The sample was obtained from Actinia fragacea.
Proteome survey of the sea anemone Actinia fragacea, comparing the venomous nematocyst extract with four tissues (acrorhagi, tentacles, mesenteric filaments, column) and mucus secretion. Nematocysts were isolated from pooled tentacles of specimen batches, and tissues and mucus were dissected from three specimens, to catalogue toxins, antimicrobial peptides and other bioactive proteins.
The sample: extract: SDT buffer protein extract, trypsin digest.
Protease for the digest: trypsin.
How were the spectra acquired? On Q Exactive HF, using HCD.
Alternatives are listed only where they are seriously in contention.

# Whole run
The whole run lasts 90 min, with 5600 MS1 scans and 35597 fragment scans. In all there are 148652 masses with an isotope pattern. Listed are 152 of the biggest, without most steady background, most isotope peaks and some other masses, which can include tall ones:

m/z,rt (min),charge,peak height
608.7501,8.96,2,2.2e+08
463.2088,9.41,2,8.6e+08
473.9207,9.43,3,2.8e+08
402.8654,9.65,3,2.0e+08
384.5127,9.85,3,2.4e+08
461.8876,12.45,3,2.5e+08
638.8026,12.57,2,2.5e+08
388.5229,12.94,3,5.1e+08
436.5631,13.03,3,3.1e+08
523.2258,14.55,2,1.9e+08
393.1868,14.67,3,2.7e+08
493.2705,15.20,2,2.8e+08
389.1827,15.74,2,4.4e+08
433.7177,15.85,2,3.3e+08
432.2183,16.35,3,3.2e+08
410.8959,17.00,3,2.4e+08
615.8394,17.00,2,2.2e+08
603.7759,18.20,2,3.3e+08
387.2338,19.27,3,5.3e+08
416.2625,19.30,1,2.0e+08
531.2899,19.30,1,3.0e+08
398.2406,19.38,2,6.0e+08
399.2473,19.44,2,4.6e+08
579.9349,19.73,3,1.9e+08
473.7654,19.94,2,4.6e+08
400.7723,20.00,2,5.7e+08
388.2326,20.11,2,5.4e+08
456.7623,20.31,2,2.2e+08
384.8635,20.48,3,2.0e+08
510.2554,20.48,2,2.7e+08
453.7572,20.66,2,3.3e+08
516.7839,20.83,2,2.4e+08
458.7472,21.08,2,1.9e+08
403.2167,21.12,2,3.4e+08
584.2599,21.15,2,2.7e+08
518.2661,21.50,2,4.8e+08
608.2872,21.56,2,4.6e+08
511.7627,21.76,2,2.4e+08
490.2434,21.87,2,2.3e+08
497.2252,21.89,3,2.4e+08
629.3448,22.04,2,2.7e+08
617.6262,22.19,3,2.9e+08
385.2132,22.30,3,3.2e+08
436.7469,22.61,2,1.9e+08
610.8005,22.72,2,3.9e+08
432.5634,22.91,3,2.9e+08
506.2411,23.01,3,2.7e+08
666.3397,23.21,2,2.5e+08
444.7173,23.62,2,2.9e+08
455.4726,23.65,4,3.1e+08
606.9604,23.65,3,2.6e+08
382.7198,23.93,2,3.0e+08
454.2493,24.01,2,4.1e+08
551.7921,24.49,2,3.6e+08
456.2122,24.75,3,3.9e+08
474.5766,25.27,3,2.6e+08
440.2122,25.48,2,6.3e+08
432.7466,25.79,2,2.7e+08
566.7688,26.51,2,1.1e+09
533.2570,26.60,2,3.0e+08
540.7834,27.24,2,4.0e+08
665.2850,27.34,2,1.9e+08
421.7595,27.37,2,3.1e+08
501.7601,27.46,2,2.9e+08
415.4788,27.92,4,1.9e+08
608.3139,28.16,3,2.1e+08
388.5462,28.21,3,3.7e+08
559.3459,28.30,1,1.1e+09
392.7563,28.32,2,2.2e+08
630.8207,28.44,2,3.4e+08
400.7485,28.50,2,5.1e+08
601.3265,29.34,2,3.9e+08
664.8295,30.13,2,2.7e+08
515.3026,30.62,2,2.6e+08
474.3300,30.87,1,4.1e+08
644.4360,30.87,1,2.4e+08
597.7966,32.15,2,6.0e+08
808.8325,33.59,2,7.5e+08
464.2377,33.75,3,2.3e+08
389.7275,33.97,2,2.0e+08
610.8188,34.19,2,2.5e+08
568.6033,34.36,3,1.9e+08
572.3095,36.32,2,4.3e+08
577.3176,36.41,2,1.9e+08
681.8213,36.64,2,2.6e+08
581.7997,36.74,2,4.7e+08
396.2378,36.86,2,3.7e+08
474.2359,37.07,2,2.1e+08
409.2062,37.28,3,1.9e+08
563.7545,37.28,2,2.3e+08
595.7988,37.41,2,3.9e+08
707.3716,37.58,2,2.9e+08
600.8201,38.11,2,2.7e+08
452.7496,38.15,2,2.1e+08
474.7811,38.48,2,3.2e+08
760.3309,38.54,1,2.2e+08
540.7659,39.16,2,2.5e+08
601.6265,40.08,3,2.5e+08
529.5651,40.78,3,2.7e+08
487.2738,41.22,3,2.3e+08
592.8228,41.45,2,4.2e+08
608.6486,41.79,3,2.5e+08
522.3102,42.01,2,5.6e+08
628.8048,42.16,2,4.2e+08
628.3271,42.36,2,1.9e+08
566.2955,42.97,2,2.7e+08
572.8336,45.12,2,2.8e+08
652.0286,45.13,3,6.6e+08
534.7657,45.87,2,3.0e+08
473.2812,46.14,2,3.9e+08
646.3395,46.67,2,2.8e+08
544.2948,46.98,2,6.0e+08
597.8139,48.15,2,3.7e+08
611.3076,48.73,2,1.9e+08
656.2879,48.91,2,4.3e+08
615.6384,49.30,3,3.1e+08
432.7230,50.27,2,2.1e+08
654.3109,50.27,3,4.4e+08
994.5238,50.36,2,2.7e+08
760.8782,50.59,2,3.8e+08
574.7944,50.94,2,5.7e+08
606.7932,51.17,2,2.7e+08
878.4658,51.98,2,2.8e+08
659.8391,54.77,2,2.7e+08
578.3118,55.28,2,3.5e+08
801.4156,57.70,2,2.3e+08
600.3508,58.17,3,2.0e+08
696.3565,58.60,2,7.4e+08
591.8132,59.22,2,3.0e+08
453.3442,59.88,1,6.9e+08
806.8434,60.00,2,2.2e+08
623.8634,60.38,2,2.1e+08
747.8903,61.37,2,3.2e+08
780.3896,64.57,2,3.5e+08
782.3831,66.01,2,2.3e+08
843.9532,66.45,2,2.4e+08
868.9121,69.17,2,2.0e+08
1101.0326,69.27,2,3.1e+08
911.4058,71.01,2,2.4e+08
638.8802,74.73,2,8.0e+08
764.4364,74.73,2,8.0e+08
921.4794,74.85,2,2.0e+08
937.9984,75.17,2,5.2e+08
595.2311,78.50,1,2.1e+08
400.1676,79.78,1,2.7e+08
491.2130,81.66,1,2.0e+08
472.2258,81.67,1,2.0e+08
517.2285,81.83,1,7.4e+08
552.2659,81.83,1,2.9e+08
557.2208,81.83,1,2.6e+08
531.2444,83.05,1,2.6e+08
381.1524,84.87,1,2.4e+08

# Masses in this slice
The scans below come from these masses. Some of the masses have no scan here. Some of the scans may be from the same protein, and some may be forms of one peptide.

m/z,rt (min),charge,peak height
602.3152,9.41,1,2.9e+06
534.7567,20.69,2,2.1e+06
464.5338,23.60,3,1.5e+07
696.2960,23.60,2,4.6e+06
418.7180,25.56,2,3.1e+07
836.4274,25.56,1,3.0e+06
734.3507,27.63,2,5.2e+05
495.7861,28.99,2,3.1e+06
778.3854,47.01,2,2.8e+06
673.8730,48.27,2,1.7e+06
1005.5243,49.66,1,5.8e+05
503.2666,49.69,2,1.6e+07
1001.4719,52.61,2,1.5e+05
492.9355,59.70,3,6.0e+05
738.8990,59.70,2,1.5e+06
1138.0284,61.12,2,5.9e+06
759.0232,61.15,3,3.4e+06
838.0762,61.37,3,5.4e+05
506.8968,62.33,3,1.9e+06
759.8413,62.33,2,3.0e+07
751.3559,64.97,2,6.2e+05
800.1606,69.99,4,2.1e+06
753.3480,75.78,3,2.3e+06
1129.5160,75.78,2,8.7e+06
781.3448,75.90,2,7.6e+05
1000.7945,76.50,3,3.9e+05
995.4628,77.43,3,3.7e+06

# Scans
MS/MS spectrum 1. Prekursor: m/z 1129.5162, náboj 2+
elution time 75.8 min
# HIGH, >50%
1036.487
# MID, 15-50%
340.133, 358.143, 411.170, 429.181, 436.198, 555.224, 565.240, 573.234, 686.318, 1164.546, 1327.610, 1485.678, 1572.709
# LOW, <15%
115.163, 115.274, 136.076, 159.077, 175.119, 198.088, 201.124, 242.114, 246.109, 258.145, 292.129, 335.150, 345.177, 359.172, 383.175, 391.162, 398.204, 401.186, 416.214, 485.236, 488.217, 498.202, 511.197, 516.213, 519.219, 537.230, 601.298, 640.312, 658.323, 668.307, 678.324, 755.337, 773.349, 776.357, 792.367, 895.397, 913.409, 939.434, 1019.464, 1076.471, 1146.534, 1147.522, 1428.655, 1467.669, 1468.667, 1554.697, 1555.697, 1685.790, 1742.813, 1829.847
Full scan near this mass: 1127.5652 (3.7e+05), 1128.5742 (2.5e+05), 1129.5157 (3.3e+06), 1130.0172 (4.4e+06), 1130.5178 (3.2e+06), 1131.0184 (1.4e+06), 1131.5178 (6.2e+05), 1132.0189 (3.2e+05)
Suggested sequence: C(+39.99)LTASGISGTYQPFNLETC(+57.02)R
Assignment confidence: 70%
Interpreted peaks: 136.076 = immonium Y; 159.077 = int. AS; 175.119 = y1; 201.124 = int. IS; 246.109 = int. SGT; 258.145 = int. SGI; 292.129 = int. YQ; 335.150 = y2; 340.133 = b3-H2O; 345.177 = int. SGIS; 358.143 = b3; 359.172 = int. PFN; 401.186 = a4; 411.170 = b4-H2O; 429.181 = b4; 436.198 = y3; 488.217 = a5; 498.202 = b5-H2O; 516.213 = b5; 555.224 = b6-H2O; 565.240 = y4; 573.234 = b6; 601.298 = int. PFNLE; 658.323 = a7; 668.307 = b7-H2O; 678.324 = y5; 686.318 = b7; 755.337 = b8-H2O; 773.349 = b8; 792.367 = y6; 913.409 = b10-H2O; 939.434 = y7; 1019.464 = y8-NH3; 1036.487 = y8; 1076.471 = b11-H2O; 1146.534 = y9-H2O; 1147.522 = y9-NH3; 1164.546 = y9; 1327.610 = y10; 1428.655 = y11; 1467.669 = y12-H2O; 1468.667 = y12-H2O isotope; 1485.678 = y12; 1554.697 = y13-H2O; 1555.697 = y13-NH3; 1572.709 = y13; 1685.790 = y14; 1742.813 = y15; 1829.847 = y16

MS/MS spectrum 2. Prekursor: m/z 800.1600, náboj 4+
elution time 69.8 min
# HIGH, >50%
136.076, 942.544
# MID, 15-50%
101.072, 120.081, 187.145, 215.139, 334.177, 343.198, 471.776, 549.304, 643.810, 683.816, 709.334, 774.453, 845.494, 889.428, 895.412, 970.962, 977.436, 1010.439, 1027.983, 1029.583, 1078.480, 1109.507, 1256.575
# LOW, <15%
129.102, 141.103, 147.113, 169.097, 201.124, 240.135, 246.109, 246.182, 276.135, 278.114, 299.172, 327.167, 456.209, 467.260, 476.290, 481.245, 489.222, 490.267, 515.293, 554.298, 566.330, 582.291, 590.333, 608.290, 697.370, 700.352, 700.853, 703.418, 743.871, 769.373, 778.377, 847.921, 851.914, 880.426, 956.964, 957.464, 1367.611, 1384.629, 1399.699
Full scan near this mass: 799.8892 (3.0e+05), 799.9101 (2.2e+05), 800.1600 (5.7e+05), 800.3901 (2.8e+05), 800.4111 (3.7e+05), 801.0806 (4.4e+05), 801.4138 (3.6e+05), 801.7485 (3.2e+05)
Suggested sequence: SGTVEPHELHQALSSFGYNLSPAALNVMVK selected as M+1
Assignment confidence: 99%
Interpreted peaks: 101.072 = immonium Q; 120.081 = immonium F; 129.102 = y1-H2O; 136.076 = immonium Y; 141.103 = int. PA-CO; 147.113 = y1; 169.097 = int. PA; 201.124 = int. TV; 240.135 = int. PAA; 246.109 = b3; 246.182 = y2; 278.114 = int. YN; 299.172 = int. ALN; 327.167 = b4-H2O; 456.209 = b5-H2O; 467.260 = int. PAALN; 471.776 = y9²⁺; 476.290 = y4; 515.293 = y10²⁺; 566.330 = int. PAALNV; 590.333 = y5; 608.290 = b11²⁺; 643.810 = b12²⁺; 700.352 = b13²⁺; 700.853 = b13²⁺ isotope; 703.418 = y6; 743.871 = b14²⁺; 774.453 = y7; 778.377 = b15-H2O²⁺; 845.494 = y8; 851.914 = b16-H2O²⁺; 880.426 = b17-H2O²⁺; 889.428 = b17²⁺; 942.544 = y9; 970.962 = b18²⁺; 1027.983 = b19²⁺; 1029.583 = y10; 1399.699 = b13

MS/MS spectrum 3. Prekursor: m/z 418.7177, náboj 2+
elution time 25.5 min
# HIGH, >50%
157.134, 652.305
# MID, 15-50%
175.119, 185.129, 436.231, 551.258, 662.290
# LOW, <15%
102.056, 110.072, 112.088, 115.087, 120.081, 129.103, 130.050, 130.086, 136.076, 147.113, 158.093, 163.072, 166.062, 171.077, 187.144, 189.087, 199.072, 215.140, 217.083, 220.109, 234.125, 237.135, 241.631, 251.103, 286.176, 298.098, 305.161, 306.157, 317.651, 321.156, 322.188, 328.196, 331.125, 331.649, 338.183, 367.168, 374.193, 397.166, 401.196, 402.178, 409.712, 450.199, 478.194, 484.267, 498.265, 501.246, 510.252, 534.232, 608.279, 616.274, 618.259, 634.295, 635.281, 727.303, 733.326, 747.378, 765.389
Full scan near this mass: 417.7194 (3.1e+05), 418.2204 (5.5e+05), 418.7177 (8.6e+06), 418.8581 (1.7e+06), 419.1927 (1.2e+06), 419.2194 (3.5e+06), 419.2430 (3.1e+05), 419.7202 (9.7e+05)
Suggested sequence: ALTDNFR
Assignment confidence: 99%
Interpreted peaks: 112.088 = immonium R-NH3; 120.081 = immonium F; 157.134 = a2; 158.093 = y1-NH3; 175.119 = y1; 185.129 = b2; 187.144 = int. LT-CO; 189.087 = int. TD-CO; 199.072 = int. TD-H2O; 215.140 = int. LT; 217.083 = int. TD; 286.176 = b3; 305.161 = y2-NH3; 317.651 = y5-H2O²⁺; 322.188 = y2; 331.125 = int. TDN; 374.193 = y6-H2O²⁺; 409.712 = precursor-H2O²⁺; 436.231 = y3; 478.194 = int. TDNF; 534.232 = y4-NH3; 551.258 = y4; 634.295 = y5-H2O; 635.281 = y5-NH3; 652.305 = y5; 747.378 = y6-H2O; 765.389 = y6
Probably mixed in: VHC(+57.02)LEDYYR (3+, m/z 418.86): 237.135 = b2; 338.183 = y2; 397.166 = b3; 501.246 = y3; 510.252 = b4; 616.274 = y4

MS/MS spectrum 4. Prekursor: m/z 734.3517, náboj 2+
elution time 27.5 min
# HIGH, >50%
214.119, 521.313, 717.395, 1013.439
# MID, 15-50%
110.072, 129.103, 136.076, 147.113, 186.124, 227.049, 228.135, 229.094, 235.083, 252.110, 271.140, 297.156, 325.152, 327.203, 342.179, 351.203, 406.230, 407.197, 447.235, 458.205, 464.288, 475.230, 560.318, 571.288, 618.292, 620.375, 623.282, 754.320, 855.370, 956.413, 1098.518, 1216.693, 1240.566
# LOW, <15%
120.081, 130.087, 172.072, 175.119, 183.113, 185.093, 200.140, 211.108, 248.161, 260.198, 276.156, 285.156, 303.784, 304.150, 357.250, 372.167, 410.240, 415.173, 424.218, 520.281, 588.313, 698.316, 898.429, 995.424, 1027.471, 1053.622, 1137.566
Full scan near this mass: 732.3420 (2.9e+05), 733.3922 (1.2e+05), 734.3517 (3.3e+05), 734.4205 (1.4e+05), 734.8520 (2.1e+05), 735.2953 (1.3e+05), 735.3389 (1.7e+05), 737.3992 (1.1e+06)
Suggested sequence: LNGGLGTTMGC(+57.02)TGTK
Assignment confidence: 99%
Interpreted peaks: 129.103 = y1-H2O; 130.087 = y1-NH3; 147.113 = y1; 200.140 = a2; 211.108 = b2-NH3; 228.135 = b2; 229.094 = int. NGG; 248.161 = y2; 285.156 = b3; 325.152 = b4-NH3; 342.179 = b4; 406.230 = y4; 623.282 = y6; 754.320 = y7; 855.370 = y8; 956.413 = y9; 995.424 = y10-H2O; 1013.439 = y10; 1240.566 = y13
Probably mixed in: AYHAESIAMEGYK (2+, m/z 735.34): 372.167 = b3; 698.316 = y6; 898.429 = y8; 1027.471 = y9; 1098.518 = y10

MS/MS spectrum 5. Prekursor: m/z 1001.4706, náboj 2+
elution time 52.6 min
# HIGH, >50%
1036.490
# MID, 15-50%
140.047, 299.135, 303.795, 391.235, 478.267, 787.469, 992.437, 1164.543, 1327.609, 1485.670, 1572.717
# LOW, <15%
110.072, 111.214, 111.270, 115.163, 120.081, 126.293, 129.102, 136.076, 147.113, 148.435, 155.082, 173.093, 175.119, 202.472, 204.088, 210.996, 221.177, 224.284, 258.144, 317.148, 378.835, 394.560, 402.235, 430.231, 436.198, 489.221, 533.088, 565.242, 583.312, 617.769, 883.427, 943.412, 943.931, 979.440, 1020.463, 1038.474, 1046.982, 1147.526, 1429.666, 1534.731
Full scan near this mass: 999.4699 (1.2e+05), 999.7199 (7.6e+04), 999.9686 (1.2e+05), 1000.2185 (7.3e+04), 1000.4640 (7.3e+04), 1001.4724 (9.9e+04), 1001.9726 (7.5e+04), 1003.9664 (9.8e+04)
Suggested sequence: TASGISGTYQPFNLETC(+57.02)R
Assignment confidence: 99%
Interpreted peaks: 120.081 = immonium F; 136.076 = immonium Y; 155.082 = b2-H2O; 173.093 = b2; 175.119 = y1; 258.144 = int. SGI; 299.135 = b4-H2O; 317.148 = b4; 402.235 = a5; 430.231 = b5; 436.198 = y3; 565.242 = y4; 1036.490 = y8; 1147.526 = y9-NH3; 1164.543 = y9; 1327.609 = y10; 1485.670 = y12; 1572.717 = y13

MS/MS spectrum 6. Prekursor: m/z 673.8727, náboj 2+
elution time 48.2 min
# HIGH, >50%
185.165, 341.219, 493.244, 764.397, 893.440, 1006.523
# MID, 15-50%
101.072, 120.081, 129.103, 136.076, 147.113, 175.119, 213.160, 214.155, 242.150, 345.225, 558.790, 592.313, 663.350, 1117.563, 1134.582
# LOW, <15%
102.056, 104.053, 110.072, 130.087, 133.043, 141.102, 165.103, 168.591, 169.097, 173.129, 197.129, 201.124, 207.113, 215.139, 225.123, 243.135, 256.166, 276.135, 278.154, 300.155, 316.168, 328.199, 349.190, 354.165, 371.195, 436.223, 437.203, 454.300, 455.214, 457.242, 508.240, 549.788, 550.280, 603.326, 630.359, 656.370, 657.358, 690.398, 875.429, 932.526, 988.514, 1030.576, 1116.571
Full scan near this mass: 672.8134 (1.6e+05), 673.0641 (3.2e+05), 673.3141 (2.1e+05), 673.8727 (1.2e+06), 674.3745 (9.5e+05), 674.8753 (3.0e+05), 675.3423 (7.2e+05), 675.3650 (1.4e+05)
Suggested sequence: VIQLETAVGSAMK
Assignment confidence: 99%
Interpreted peaks: 101.072 = immonium Q; 102.056 = immonium E; 104.053 = immonium M; 129.103 = y1-H2O; 130.087 = y1-NH3; 147.113 = y1; 185.165 = a2; 213.160 = b2; 214.155 = int. IQ-CO; 215.139 = int. LE-CO; 225.123 = int. LE-H2O; 242.150 = int. IQ; 243.135 = int. LE; 278.154 = y2; 341.219 = b3; 349.190 = y3; 371.195 = int. QLE; 436.223 = y4; 454.300 = b4; 493.244 = y5; 558.790 = y11-H2O²⁺; 592.313 = y6; 663.350 = y7; 764.397 = y8; 875.429 = y9-H2O; 893.440 = y9; 988.514 = y10-H2O; 1006.523 = y10; 1116.571 = y11-H2O; 1117.563 = y11-NH3; 1134.582 = y11

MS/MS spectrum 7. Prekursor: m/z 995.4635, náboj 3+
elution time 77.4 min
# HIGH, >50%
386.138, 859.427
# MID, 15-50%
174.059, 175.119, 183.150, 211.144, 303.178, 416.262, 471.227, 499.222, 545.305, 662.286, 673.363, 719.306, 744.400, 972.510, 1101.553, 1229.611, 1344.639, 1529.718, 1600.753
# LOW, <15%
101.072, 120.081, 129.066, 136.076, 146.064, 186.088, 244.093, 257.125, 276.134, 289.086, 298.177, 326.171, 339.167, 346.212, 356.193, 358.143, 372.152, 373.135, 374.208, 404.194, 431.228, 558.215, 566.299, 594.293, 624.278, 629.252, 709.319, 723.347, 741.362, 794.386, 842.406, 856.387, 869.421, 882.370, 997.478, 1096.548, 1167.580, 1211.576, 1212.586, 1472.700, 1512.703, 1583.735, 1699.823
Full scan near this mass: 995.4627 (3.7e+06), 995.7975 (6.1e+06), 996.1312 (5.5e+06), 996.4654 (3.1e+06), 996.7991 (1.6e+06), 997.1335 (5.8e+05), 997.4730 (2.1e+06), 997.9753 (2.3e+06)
Suggested sequence: (+42.01)-MDPLYGYFQQVAGQDQEIDAQELQR
Assignment confidence: 99%
Interpreted peaks: 101.072 = immonium Q; 120.081 = immonium F; 129.066 = int. AG; 136.076 = immonium Y; 146.064 = a1; 174.059 = b1; 175.119 = y1; 183.150 = int. PL-CO; 186.088 = int. GQ; 211.144 = int. PL; 244.093 = int. QD; 257.125 = int. QQ; 276.134 = int. FQ; 289.086 = b2; 303.178 = y2; 326.171 = int. DPL; 356.193 = int. QQV; 358.143 = a3; 372.152 = int. QDQ; 373.135 = int. DQE; 374.208 = int. PLY; 386.138 = b3; 404.194 = int. FQQ; 416.262 = y3; 431.228 = int. PLYG; 471.227 = a4; 499.222 = b4; 545.305 = y4; 594.293 = int. PLYGY; 662.286 = b5; 673.363 = y5; 719.306 = b6; 741.362 = int. PLYGYF; 744.400 = y6; 842.406 = y7-NH3; 859.427 = y7; 882.370 = b7; 972.510 = y8; 1101.553 = y9; 1212.586 = y10-NH3; 1229.611 = y10; 1344.639 = y11; 1472.700 = y12; 1529.718 = y13; 1583.735 = y14-NH3; 1600.753 = y14; 1699.823 = y15

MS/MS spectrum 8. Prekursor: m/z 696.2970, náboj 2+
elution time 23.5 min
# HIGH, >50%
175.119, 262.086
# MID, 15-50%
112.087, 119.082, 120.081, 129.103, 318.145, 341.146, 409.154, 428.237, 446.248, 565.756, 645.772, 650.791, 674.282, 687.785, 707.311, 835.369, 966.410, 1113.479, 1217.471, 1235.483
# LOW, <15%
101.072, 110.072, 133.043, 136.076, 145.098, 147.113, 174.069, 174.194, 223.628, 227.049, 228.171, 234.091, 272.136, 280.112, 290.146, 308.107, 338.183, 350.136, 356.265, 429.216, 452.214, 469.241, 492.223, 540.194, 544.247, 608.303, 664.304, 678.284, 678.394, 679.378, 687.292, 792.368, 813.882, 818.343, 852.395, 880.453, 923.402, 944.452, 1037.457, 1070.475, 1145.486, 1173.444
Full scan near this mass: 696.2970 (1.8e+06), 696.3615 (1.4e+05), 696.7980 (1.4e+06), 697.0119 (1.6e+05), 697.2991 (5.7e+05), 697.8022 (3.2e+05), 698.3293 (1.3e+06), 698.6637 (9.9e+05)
Suggested sequence: TC(+57.02)FMQYDRDR
Assignment confidence: 99%
Interpreted peaks: 101.072 = immonium Q; 112.087 = immonium R-NH3; 120.081 = immonium F; 133.043 = immonium C(cam); 136.076 = immonium Y; 175.119 = y1; 234.091 = a2; 262.086 = b2; 272.136 = y2-H2O; 280.112 = int. C(+57.02)F-CO; 290.146 = y2; 308.107 = int. C(+57.02)F; 409.154 = b3; 428.237 = y3-H2O; 446.248 = y3; 492.223 = y7²⁺; 540.194 = b4; 544.247 = y4-NH3; 565.756 = y8²⁺; 645.772 = y9²⁺; 687.292 = precursor-H2O²⁺; 687.785 = precursor-NH3²⁺; 707.311 = y5-NH3; 835.369 = y6-NH3; 852.395 = y6; 966.410 = y7-NH3; 1113.479 = y8-NH3; 1217.471 = b9

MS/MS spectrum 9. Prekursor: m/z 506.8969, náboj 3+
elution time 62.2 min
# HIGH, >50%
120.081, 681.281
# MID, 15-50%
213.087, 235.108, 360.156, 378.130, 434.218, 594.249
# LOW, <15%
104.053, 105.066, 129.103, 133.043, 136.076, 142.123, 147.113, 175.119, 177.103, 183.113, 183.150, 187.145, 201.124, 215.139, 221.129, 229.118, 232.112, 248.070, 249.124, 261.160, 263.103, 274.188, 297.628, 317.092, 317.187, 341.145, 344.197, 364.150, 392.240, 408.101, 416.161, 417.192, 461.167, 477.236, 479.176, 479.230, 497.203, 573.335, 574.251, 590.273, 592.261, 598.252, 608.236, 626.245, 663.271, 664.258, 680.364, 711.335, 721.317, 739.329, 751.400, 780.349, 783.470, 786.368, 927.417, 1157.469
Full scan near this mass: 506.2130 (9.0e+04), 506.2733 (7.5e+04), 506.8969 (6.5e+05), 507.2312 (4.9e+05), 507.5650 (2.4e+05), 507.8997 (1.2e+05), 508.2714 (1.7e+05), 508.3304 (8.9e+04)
Suggested sequence: ITFDDFVSC(+57.02)C(+57.02)VR
Assignment confidence: 99%
Interpreted peaks: 120.081 = immonium F; 133.043 = immonium C(cam); 175.119 = y1; 187.145 = a2; 215.139 = b2; 221.129 = int. TF-CO; 235.108 = int. FD-CO; 248.070 = int. SC(+57.02); 249.124 = int. TF; 263.103 = int. FD; 274.188 = y2; 297.628 = y4²⁺; 341.145 = y5²⁺; 344.197 = b3-H2O; 364.150 = int. TFD; 378.130 = int. FDD; 408.101 = int. SC(+57.02)C(+57.02); 417.192 = y3-NH3; 434.218 = y3; 477.236 = b4; 479.176 = int. TFDD; 574.251 = b5-H2O; 592.261 = b5; 594.249 = y4; 663.271 = y5-H2O; 664.258 = y5-NH3; 681.281 = y5; 711.335 = a6; 721.317 = b6-H2O; 739.329 = b6; 780.349 = y6; 927.417 = y7; 1157.469 = y9

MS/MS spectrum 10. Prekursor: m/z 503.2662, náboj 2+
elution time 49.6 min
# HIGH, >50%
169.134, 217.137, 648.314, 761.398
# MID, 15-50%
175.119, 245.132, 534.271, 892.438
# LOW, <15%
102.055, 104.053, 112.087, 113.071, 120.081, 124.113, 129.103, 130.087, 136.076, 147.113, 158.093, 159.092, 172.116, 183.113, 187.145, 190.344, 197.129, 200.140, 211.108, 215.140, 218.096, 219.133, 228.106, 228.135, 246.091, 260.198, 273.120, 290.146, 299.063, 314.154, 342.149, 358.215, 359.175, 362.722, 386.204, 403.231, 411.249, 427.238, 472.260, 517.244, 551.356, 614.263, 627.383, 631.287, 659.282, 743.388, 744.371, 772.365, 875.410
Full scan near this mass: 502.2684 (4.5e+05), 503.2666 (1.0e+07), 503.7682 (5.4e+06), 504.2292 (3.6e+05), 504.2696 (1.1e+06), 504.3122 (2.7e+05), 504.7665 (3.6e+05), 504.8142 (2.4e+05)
Suggested sequence: LMINMLDR
Assignment confidence: 99%
Interpreted peaks: 104.053 = immonium M; 112.087 = immonium R-NH3; 158.093 = y1-NH3; 175.119 = y1; 200.140 = int. IN-CO; 217.137 = a2; 218.096 = int. NM-CO; 228.135 = int. IN; 245.132 = b2; 246.091 = int. NM; 273.120 = y2-NH3; 290.146 = y2; 358.215 = b3; 359.175 = int. MIN; 386.204 = y3-NH3; 403.231 = y3; 472.260 = b4; 517.244 = y4-NH3; 534.271 = y4; 631.287 = y5-NH3; 648.314 = y5; 743.388 = y6-H2O; 744.371 = y6-NH3; 761.398 = y6; 875.410 = y7-NH3; 892.438 = y7

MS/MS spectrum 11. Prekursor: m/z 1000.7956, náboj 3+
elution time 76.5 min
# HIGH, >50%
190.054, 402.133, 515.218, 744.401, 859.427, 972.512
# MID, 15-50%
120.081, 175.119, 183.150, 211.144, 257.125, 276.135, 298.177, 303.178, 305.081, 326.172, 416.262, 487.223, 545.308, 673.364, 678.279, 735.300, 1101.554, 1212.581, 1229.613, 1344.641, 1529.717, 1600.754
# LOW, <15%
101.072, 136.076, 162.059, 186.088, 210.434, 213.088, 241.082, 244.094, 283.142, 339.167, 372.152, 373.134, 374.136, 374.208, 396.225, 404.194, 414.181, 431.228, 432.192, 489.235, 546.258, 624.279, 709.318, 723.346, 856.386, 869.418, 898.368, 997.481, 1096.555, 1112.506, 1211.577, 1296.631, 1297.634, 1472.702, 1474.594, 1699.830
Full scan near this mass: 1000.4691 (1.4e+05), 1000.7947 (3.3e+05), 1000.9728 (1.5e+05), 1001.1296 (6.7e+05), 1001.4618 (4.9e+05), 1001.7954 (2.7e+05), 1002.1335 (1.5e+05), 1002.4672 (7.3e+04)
Against scan 7, this peptide measures about 16.00 Da heavier. Shared peaks include that scan's y8, y9, y10, y11, y12, y13, y14 and y15. Shifted by that mass: scan 7's b1 to 190.054, b2 to 305.081, b3 to 402.133, b4 to 515.218, b5 to 678.279.
Suggested sequence: (+42.01)-M(+15.99)DPLYGYFQQVAGQDQEIDAQELQR
Assignment confidence: 99%
Interpreted peaks: 101.072 = immonium Q; 120.081 = immonium F; 136.076 = immonium Y; 162.059 = a1; 175.119 = y1; 183.150 = int. PL-CO; 186.088 = int. GQ; 190.054 = b1; 211.144 = int. PL; 213.088 = int. DP; 241.082 = b2-CH4SO; 244.094 = int. QD; 257.125 = int. QQ; 276.135 = int. FQ; 303.178 = y2; 305.081 = b2; 326.172 = int. DPL; 372.152 = int. QDQ; 373.134 = int. DQE; 374.136 = a3; 374.208 = int. PLY; 402.133 = b3; 404.194 = int. FQQ; 416.262 = y3; 431.228 = int. PLYG; 487.223 = a4; 489.235 = int. DPLY; 515.218 = b4; 545.308 = y4; 673.364 = y5; 678.279 = b5; 735.300 = b6; 744.401 = y6; 859.427 = y7; 898.368 = b7; 972.512 = y8; 1101.554 = y9; 1212.581 = y10-NH3; 1229.613 = y10; 1344.641 = y11; 1472.702 = y12; 1529.717 = y13; 1600.754 = y14; 1699.830 = y15

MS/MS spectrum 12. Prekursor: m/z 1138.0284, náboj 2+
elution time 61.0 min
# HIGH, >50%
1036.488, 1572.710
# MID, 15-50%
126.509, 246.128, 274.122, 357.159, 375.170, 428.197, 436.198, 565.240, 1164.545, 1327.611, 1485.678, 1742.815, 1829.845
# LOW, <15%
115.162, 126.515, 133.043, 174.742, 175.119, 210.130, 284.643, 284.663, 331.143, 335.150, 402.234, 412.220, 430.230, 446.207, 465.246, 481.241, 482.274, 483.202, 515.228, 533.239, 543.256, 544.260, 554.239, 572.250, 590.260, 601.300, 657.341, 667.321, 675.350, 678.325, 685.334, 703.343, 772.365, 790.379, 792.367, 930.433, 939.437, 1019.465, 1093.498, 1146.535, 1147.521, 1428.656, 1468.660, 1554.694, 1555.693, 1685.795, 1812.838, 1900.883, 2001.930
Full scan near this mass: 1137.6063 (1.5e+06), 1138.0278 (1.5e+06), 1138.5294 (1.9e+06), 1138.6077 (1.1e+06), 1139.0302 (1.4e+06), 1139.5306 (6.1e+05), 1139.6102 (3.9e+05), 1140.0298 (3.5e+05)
Relative to scan 5, this peptide measures about 273.12 Da heavier. Recurring here: scan 5's y1, y3, y4, y8, y9, y10, y12 and y13. Shifted by that mass: scan 5's b2 to 446.207 (b4 here), b4 to 590.260 (b6 here), b5 to 703.343 (b7 here).
Suggested sequence: C(+57.02)LTASGISGTYQPFNLETC(+57.02)R
Assignment confidence: 99%
Interpreted peaks: 133.043 = a1; 175.119 = y1; 246.128 = a2; 274.122 = b2; 335.150 = y2; 357.159 = b3-H2O; 375.170 = b3; 428.197 = b4-H2O; 436.198 = y3; 446.207 = b4; 515.228 = b5-H2O; 533.239 = b5; 565.240 = y4; 572.250 = b6-H2O; 590.260 = b6; 601.300 = int. PFNLE; 675.350 = a7; 678.325 = y5; 685.334 = b7-H2O; 703.343 = b7; 772.365 = b8-H2O; 790.379 = b8; 792.367 = y6; 930.433 = b10-H2O; 939.437 = y7; 1019.465 = y8-NH3; 1036.488 = y8; 1093.498 = b11-H2O; 1146.535 = y9-H2O; 1147.521 = y9-NH3; 1164.545 = y9; 1327.611 = y10; 1428.656 = y11; 1468.660 = y12-NH3; 1485.678 = y12; 1554.694 = y13-H2O; 1555.693 = y13-NH3; 1572.710 = y13; 1685.795 = y14; 1742.815 = y15; 1829.845 = y16; 1900.883 = y17; 2001.930 = y18

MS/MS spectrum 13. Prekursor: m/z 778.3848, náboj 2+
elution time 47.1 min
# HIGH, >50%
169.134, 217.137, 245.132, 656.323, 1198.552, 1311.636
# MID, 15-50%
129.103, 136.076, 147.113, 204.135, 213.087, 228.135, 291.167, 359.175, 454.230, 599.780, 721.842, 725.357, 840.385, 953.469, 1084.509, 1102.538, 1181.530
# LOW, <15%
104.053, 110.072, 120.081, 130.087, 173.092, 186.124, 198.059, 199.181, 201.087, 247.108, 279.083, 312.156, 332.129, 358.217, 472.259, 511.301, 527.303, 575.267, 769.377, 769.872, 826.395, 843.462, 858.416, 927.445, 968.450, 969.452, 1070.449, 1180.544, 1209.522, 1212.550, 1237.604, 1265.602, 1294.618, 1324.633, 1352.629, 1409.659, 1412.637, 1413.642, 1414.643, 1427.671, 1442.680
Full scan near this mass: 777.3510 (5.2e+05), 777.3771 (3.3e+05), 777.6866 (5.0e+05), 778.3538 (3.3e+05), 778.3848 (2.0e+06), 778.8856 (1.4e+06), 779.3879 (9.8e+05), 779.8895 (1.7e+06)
Against scan 10, this peptide measures about 550.24 Da heavier. Shared peaks include that scan's b2, b3 and b4. Moved by the same mass: scan 10's y1 to 725.357 (y6 here), y2 to 840.385 (y7 here), y3 to 953.469 (y8 here), y4 to 1084.509 (y9 here), y5 to 1198.552 (y10 here).
Suggested sequence: LMINMLDRDYSGK
Assignment confidence: 99%
Interpreted peaks: 104.053 = immonium M; 129.103 = y1-H2O; 130.087 = y1-NH3; 136.076 = immonium Y; 147.113 = y1; 186.124 = y2-H2O; 204.135 = y2; 217.137 = a2; 228.135 = int. IN; 245.132 = b2; 291.167 = y3; 358.217 = b3; 359.175 = int. MIN; 454.230 = y4; 472.259 = b4; 599.780 = y10²⁺; 656.323 = y11²⁺; 721.842 = y12²⁺; 725.357 = y6; 769.377 = precursor-H2O²⁺; 769.872 = precursor-NH3²⁺; 840.385 = y7; 953.469 = y8; 1084.509 = y9; 1102.538 = b9; 1180.544 = y10-H2O; 1181.530 = y10-NH3; 1198.552 = y10; 1237.604 = a10; 1265.602 = b10; 1294.618 = y11-NH3; 1311.636 = y11; 1324.633 = a11; 1352.629 = b11; 1409.659 = b12; 1442.680 = y12

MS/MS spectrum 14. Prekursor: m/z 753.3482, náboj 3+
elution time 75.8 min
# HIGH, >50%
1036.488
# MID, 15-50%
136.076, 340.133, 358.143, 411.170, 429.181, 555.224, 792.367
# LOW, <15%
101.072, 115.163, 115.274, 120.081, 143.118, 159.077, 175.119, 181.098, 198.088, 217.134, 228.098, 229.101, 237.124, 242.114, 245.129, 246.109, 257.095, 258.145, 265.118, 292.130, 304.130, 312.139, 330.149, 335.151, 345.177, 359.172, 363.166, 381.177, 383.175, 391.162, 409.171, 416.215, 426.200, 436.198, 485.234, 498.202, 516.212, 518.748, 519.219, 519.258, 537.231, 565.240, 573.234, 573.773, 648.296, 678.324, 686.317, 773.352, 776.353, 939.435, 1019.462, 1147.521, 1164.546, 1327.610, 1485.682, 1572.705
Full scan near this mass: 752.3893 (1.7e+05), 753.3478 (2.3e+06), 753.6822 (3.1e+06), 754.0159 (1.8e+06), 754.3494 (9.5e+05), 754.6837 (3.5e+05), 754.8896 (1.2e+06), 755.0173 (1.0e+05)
Relative to scan 12, the neutral mass is about 17.02 Da lighter. Recurring here: scan 12's y5, y6, y7, y8, y9, y10, y12 and y13. Shifted by that mass: that scan's b2 to 257.095, b3 to 358.143, b4 to 429.181, b5 to 516.212, b6 to 573.234.
Suggested sequence: C(+39.99)LTASGISGTYQPFNLETC(+57.02)R
Assignment confidence: 75%
Interpreted peaks: 101.072 = immonium Q; 120.081 = immonium F; 136.076 = immonium Y; 159.077 = int. AS; 175.119 = y1; 217.134 = int. PF-CO; 228.098 = int. SGT-H2O; 229.101 = a2; 237.124 = int. TY-CO; 245.129 = int. PF; 246.109 = int. SGT; 257.095 = b2; 258.145 = int. SGI; 265.118 = int. TY; 292.130 = int. YQ; 330.149 = a3; 335.151 = y2; 340.133 = b3-H2O; 345.177 = int. SGIS; 358.143 = b3; 359.172 = int. PFN; 409.171 = int. SGTY; 411.170 = b4-H2O; 429.181 = b4; 436.198 = y3; 498.202 = b5-H2O; 516.212 = b5; 518.748 = y8²⁺; 555.224 = b6-H2O; 565.240 = y4; 573.234 = b6; 573.773 = y9-H2O²⁺; 678.324 = y5; 686.317 = b7; 773.352 = b8; 792.367 = y6; 939.435 = y7; 1019.462 = y8-NH3; 1036.488 = y8; 1147.521 = y9-NH3; 1164.546 = y9; 1327.610 = y10; 1485.682 = y12; 1572.705 = y13

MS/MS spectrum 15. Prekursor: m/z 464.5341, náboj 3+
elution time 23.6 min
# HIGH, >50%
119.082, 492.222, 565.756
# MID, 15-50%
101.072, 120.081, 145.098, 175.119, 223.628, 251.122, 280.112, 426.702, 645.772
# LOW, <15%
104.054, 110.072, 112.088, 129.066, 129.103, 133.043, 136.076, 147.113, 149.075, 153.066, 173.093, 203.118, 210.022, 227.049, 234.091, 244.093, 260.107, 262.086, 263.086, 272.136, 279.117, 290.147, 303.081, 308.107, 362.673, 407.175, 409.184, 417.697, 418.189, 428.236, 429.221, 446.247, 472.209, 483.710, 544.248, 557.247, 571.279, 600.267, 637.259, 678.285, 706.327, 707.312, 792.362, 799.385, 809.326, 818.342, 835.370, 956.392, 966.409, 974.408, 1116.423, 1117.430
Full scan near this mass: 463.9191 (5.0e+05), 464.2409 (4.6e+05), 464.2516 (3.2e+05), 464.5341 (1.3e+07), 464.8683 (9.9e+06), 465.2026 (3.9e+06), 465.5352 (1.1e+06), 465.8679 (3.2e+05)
Same neutral mass as scan 8, at another charge and at about the same time. The peaks in common include that scan's b2, y1, y2, y3, y7²⁺, y8²⁺ and y9²⁺.
Suggested sequence: TC(+57.02)FMQYDRDR
Assignment confidence: 99%
Interpreted peaks: 101.072 = immonium Q; 104.054 = immonium M; 112.088 = immonium R-NH3; 120.081 = immonium F; 133.043 = immonium C(cam); 136.076 = immonium Y; 175.119 = y1; 223.628 = y3²⁺; 234.091 = a2; 251.122 = int. FM-CO; 260.107 = int. MQ; 262.086 = b2; 272.136 = y2-H2O; 279.117 = int. FM; 280.112 = int. C(+57.02)F-CO; 290.147 = y2; 308.107 = int. C(+57.02)F; 362.673 = y5²⁺; 407.175 = int. FMQ; 417.697 = y6-H2O²⁺; 418.189 = y6-NH3²⁺; 426.702 = y6²⁺; 428.236 = y3-H2O; 429.221 = y3-NH3; 446.247 = y3; 483.710 = y7-NH3²⁺; 492.222 = y7²⁺; 544.248 = y4-NH3; 557.247 = y8-NH3²⁺; 565.756 = y8²⁺; 637.259 = y9-NH3²⁺; 645.772 = y9²⁺; 706.327 = y5-H2O; 707.312 = y5-NH3; 835.370 = y6-NH3; 966.409 = y7-NH3

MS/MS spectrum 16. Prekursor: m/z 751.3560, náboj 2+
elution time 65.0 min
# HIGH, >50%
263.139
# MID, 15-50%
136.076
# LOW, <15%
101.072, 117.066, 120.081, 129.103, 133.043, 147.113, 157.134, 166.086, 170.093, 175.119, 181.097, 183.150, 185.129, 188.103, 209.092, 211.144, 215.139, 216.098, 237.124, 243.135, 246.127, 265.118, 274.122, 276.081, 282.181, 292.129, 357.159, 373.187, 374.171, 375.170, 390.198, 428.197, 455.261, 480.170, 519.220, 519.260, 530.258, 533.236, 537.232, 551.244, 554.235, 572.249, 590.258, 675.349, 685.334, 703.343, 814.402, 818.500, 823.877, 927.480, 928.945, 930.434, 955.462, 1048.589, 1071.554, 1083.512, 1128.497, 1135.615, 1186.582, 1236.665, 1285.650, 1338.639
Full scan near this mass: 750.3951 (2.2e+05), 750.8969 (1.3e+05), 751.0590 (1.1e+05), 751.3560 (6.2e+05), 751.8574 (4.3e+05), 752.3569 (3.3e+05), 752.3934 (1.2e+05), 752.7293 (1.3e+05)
Relative to scan 12, the neutral mass is about 773.34 Da lighter. Shared peaks include that scan's b2, b3, b5, b6 and b7. Moved by the same mass: scan 12's y7 to 166.086 (y1 here), y8 to 263.139 (y2 here).
Suggested sequence: C(+57.02)LTASGISGTYQPF
Assignment confidence: 99%
Interpreted peaks: 101.072 = immonium Q; 120.081 = immonium F; 133.043 = a1; 136.076 = immonium Y; 166.086 = y1; 215.139 = int. LT; 216.098 = int. ASG; 237.124 = int. TY-CO; 246.127 = a2; 263.139 = y2; 265.118 = int. TY; 274.122 = b2; 292.129 = int. YQ; 357.159 = b3-H2O; 373.187 = y3-H2O; 374.171 = y3-NH3; 375.170 = b3; 428.197 = b4-H2O; 533.236 = b5; 537.232 = y4-NH3; 572.249 = b6-H2O; 590.258 = b6; 675.349 = a7; 685.334 = b7-H2O; 703.343 = b7; 930.434 = b10-H2O

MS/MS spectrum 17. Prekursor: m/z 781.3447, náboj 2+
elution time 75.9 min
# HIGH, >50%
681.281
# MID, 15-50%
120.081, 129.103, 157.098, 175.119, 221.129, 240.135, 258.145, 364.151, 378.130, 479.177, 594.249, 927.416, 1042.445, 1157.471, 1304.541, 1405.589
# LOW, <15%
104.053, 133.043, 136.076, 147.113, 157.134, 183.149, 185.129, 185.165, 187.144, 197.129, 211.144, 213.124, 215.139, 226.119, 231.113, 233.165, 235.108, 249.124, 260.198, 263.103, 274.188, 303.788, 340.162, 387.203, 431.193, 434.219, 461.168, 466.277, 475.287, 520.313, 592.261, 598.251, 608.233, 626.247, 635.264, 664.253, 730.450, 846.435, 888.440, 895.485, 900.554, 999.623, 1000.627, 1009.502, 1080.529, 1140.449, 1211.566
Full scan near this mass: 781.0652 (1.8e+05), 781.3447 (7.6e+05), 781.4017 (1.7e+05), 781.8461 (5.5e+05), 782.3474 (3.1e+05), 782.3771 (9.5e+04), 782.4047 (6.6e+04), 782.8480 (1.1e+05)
Compared with scan 9, the neutral mass is about 43.01 Da heavier. Recurring here: scan 9's y1, y2, y3, y4, y5, y7 and y9. Shifted by that mass: scan 9's b2 to 258.145, b5 to 635.264.
Suggested sequence: (+43.01)-ITFDDFVSC(+57.02)C(+57.02)VR
Assignment confidence: 85%
Interpreted peaks: 120.081 = immonium F; 129.103 = a1; 133.043 = immonium C(cam); 157.098 = b1; 175.119 = y1; 221.129 = int. TF-CO; 231.113 = int. TF-H2O; 235.108 = int. FD-CO; 240.135 = b2-H2O; 249.124 = int. TF; 258.145 = b2; 263.103 = int. FD; 274.188 = y2; 364.151 = int. TFD; 378.130 = int. FDD; 387.203 = b3-H2O; 434.219 = y3; 479.177 = int. TFDD; 594.249 = y4; 635.264 = b5; 664.253 = y5-NH3; 681.281 = y5; 927.416 = y7; 1042.445 = y8; 1140.449 = y9-NH3; 1157.471 = y9; 1304.541 = y10; 1405.589 = y11

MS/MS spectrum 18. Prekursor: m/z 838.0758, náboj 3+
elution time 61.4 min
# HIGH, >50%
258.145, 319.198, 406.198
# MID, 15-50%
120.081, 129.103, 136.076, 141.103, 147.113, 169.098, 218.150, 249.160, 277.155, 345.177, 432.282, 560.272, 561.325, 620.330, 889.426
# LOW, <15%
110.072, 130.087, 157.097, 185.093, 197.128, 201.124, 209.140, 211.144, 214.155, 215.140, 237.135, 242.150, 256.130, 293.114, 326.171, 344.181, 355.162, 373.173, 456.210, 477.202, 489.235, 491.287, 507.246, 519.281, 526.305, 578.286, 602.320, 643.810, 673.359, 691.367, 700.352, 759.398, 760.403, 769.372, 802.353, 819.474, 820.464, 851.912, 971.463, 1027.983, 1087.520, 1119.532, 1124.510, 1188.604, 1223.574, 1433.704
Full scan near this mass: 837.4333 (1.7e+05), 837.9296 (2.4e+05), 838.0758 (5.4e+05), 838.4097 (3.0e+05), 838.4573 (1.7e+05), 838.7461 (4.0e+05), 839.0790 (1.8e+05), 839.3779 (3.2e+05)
Suggested sequence: SGTVEPHELHQALSSFGYNLSPAA
Assignment confidence: 90%
Interpreted peaks: 110.072 = immonium H; 120.081 = immonium F; 136.076 = immonium Y; 256.130 = int. SPA; 258.145 = y3; 326.171 = int. VEP; 345.177 = b4; 456.210 = b5-H2O; 643.810 = b12²⁺; 700.352 = b13²⁺; 851.912 = b16-H2O²⁺; 889.426 = b17²⁺; 1027.983 = b19²⁺; 1087.520 = b10; 1119.532 = b21-NH3²⁺

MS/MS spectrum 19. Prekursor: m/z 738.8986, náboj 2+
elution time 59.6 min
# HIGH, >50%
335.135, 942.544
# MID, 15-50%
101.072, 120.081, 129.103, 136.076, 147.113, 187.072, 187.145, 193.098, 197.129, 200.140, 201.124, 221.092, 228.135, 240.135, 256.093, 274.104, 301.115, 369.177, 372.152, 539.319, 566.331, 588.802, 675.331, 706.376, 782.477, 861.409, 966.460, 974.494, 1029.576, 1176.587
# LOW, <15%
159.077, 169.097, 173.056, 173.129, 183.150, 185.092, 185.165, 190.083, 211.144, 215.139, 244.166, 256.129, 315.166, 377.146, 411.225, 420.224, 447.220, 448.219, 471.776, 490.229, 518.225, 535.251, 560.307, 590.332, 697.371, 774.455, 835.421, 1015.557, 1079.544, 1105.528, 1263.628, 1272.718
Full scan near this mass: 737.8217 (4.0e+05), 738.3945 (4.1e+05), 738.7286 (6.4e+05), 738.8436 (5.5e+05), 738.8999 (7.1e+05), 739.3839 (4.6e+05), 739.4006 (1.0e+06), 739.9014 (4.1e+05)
Suggested sequence: GYNLSPAALNVMVK
Assignment confidence: 99%
Interpreted peaks: 129.103 = y1-H2O; 136.076 = immonium Y; 147.113 = y1; 193.098 = a2; 221.092 = b2; 240.135 = int. PAA; 256.129 = int. SPA; 315.166 = int. NLS; 335.135 = b3; 420.224 = a4; 448.219 = b4; 471.776 = y9²⁺; 518.225 = b5-NH3; 535.251 = b5; 566.331 = int. PAALNV; 590.332 = y5; 774.455 = y7; 942.544 = y9; 1029.576 = y10

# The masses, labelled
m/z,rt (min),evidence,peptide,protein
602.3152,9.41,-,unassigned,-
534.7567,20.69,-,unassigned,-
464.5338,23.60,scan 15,TC(+57.02)FMQYDRDR,Sorcin-like isoform X1 (A0A6P8IVC6)
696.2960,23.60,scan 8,TC(+57.02)FMQYDRDR,Sorcin-like isoform X1 (A0A6P8IVC6)
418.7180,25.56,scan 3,ALTDNFR,Sorcin-like isoform X1 (A0A6P8IVC6)
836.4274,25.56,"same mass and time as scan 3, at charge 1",ALTDNFR,Sorcin-like isoform X1 (A0A6P8IVC6)
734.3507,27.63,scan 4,LNGGLGTTMGC(+57.02)TGTK,UTP--glucose-1-phosphate uridylyltransferase (A0A6P8HQL2)
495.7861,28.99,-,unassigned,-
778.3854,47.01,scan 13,LMINMLDRDYSGK,Sorcin-like isoform X1 (A0A6P8IVC6)
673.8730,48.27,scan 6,VIQLETAVGSAMK,UTP--glucose-1-phosphate uridylyltransferase (A0A6P8HQL2)
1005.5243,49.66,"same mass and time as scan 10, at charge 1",LMINMLDR,Sorcin-like isoform X1 (A0A6P8IVC6)
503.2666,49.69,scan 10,LMINMLDR,Sorcin-like isoform X1 (A0A6P8IVC6)
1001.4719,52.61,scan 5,TASGISGTYQPFNLETC(+57.02)R,Sorcin-like isoform X1 (A0A6P8IVC6)
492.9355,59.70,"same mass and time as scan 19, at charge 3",GYNLSPAALNVMVK,Sorcin-like isoform X1 (A0A6P8IVC6)
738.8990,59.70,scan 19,GYNLSPAALNVMVK,Sorcin-like isoform X1 (A0A6P8IVC6)
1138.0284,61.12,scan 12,C(+57.02)LTASGISGTYQPFNLETC(+57.02)R,Sorcin-like isoform X1 (A0A6P8IVC6)
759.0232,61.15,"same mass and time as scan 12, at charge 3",C(+57.02)LTASGISGTYQPFNLETC(+57.02)R,Sorcin-like isoform X1 (A0A6P8IVC6)
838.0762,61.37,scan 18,SGTVEPHELHQALSSFGYNLSPAA,Sorcin-like isoform X1 (A0A6P8IVC6)
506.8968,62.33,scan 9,ITFDDFVSC(+57.02)C(+57.02)VR,Sorcin-like isoform X1 (A0A6P8IVC6)
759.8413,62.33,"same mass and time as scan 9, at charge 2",ITFDDFVSC(+57.02)C(+57.02)VR,Sorcin-like isoform X1 (A0A6P8IVC6)
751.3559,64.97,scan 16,C(+57.02)LTASGISGTYQPF,Sorcin-like isoform X1 (A0A6P8IVC6)
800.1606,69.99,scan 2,SGTVEPHELHQALSSFGYNLSPAALNVMVK selected as M+1,Sorcin-like isoform X1 (A0A6P8IVC6)
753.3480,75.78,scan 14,C(+39.99)LTASGISGTYQPFNLETC(+57.02)R (uncertain),"Sorcin-like isoform X1 (A0A6P8IVC6), if the peptide is right"
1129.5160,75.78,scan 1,C(+39.99)LTASGISGTYQPFNLETC(+57.02)R (uncertain),"Sorcin-like isoform X1 (A0A6P8IVC6), if the peptide is right"
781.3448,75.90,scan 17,(+43.01)-ITFDDFVSC(+57.02)C(+57.02)VR,Sorcin-like isoform X1 (A0A6P8IVC6)
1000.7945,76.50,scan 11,(+42.01)-M(+15.99)DPLYGYFQQVAGQDQEIDAQELQR,Sorcin-like isoform X1 (A0A6P8IVC6)
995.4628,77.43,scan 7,(+42.01)-MDPLYGYFQQVAGQDQEIDAQELQR,Sorcin-like isoform X1 (A0A6P8IVC6)

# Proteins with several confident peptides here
- Scans 2, 3, 5, 7, 8, 9, 10, 11, 12, 13, 15, 16, 17, 18 and 19: 12 peptides of Sorcin-like isoform X1 (LOC116305206, A0A6P8IVC6, Actinia tenebrosa). These scans cover residues 24-81, 99-138, 146-157 and 160-166 of its 190 residues. Scans 1 and 14 may belong here too.
- Scans 4 and 6: 2 peptides of UTP--glucose-1-phosphate uridylyltransferase (LOC116294383, A0A6P8HQL2, Actinia tenebrosa). These scans cover residues 101-115 and 349-361 of its 492 residues.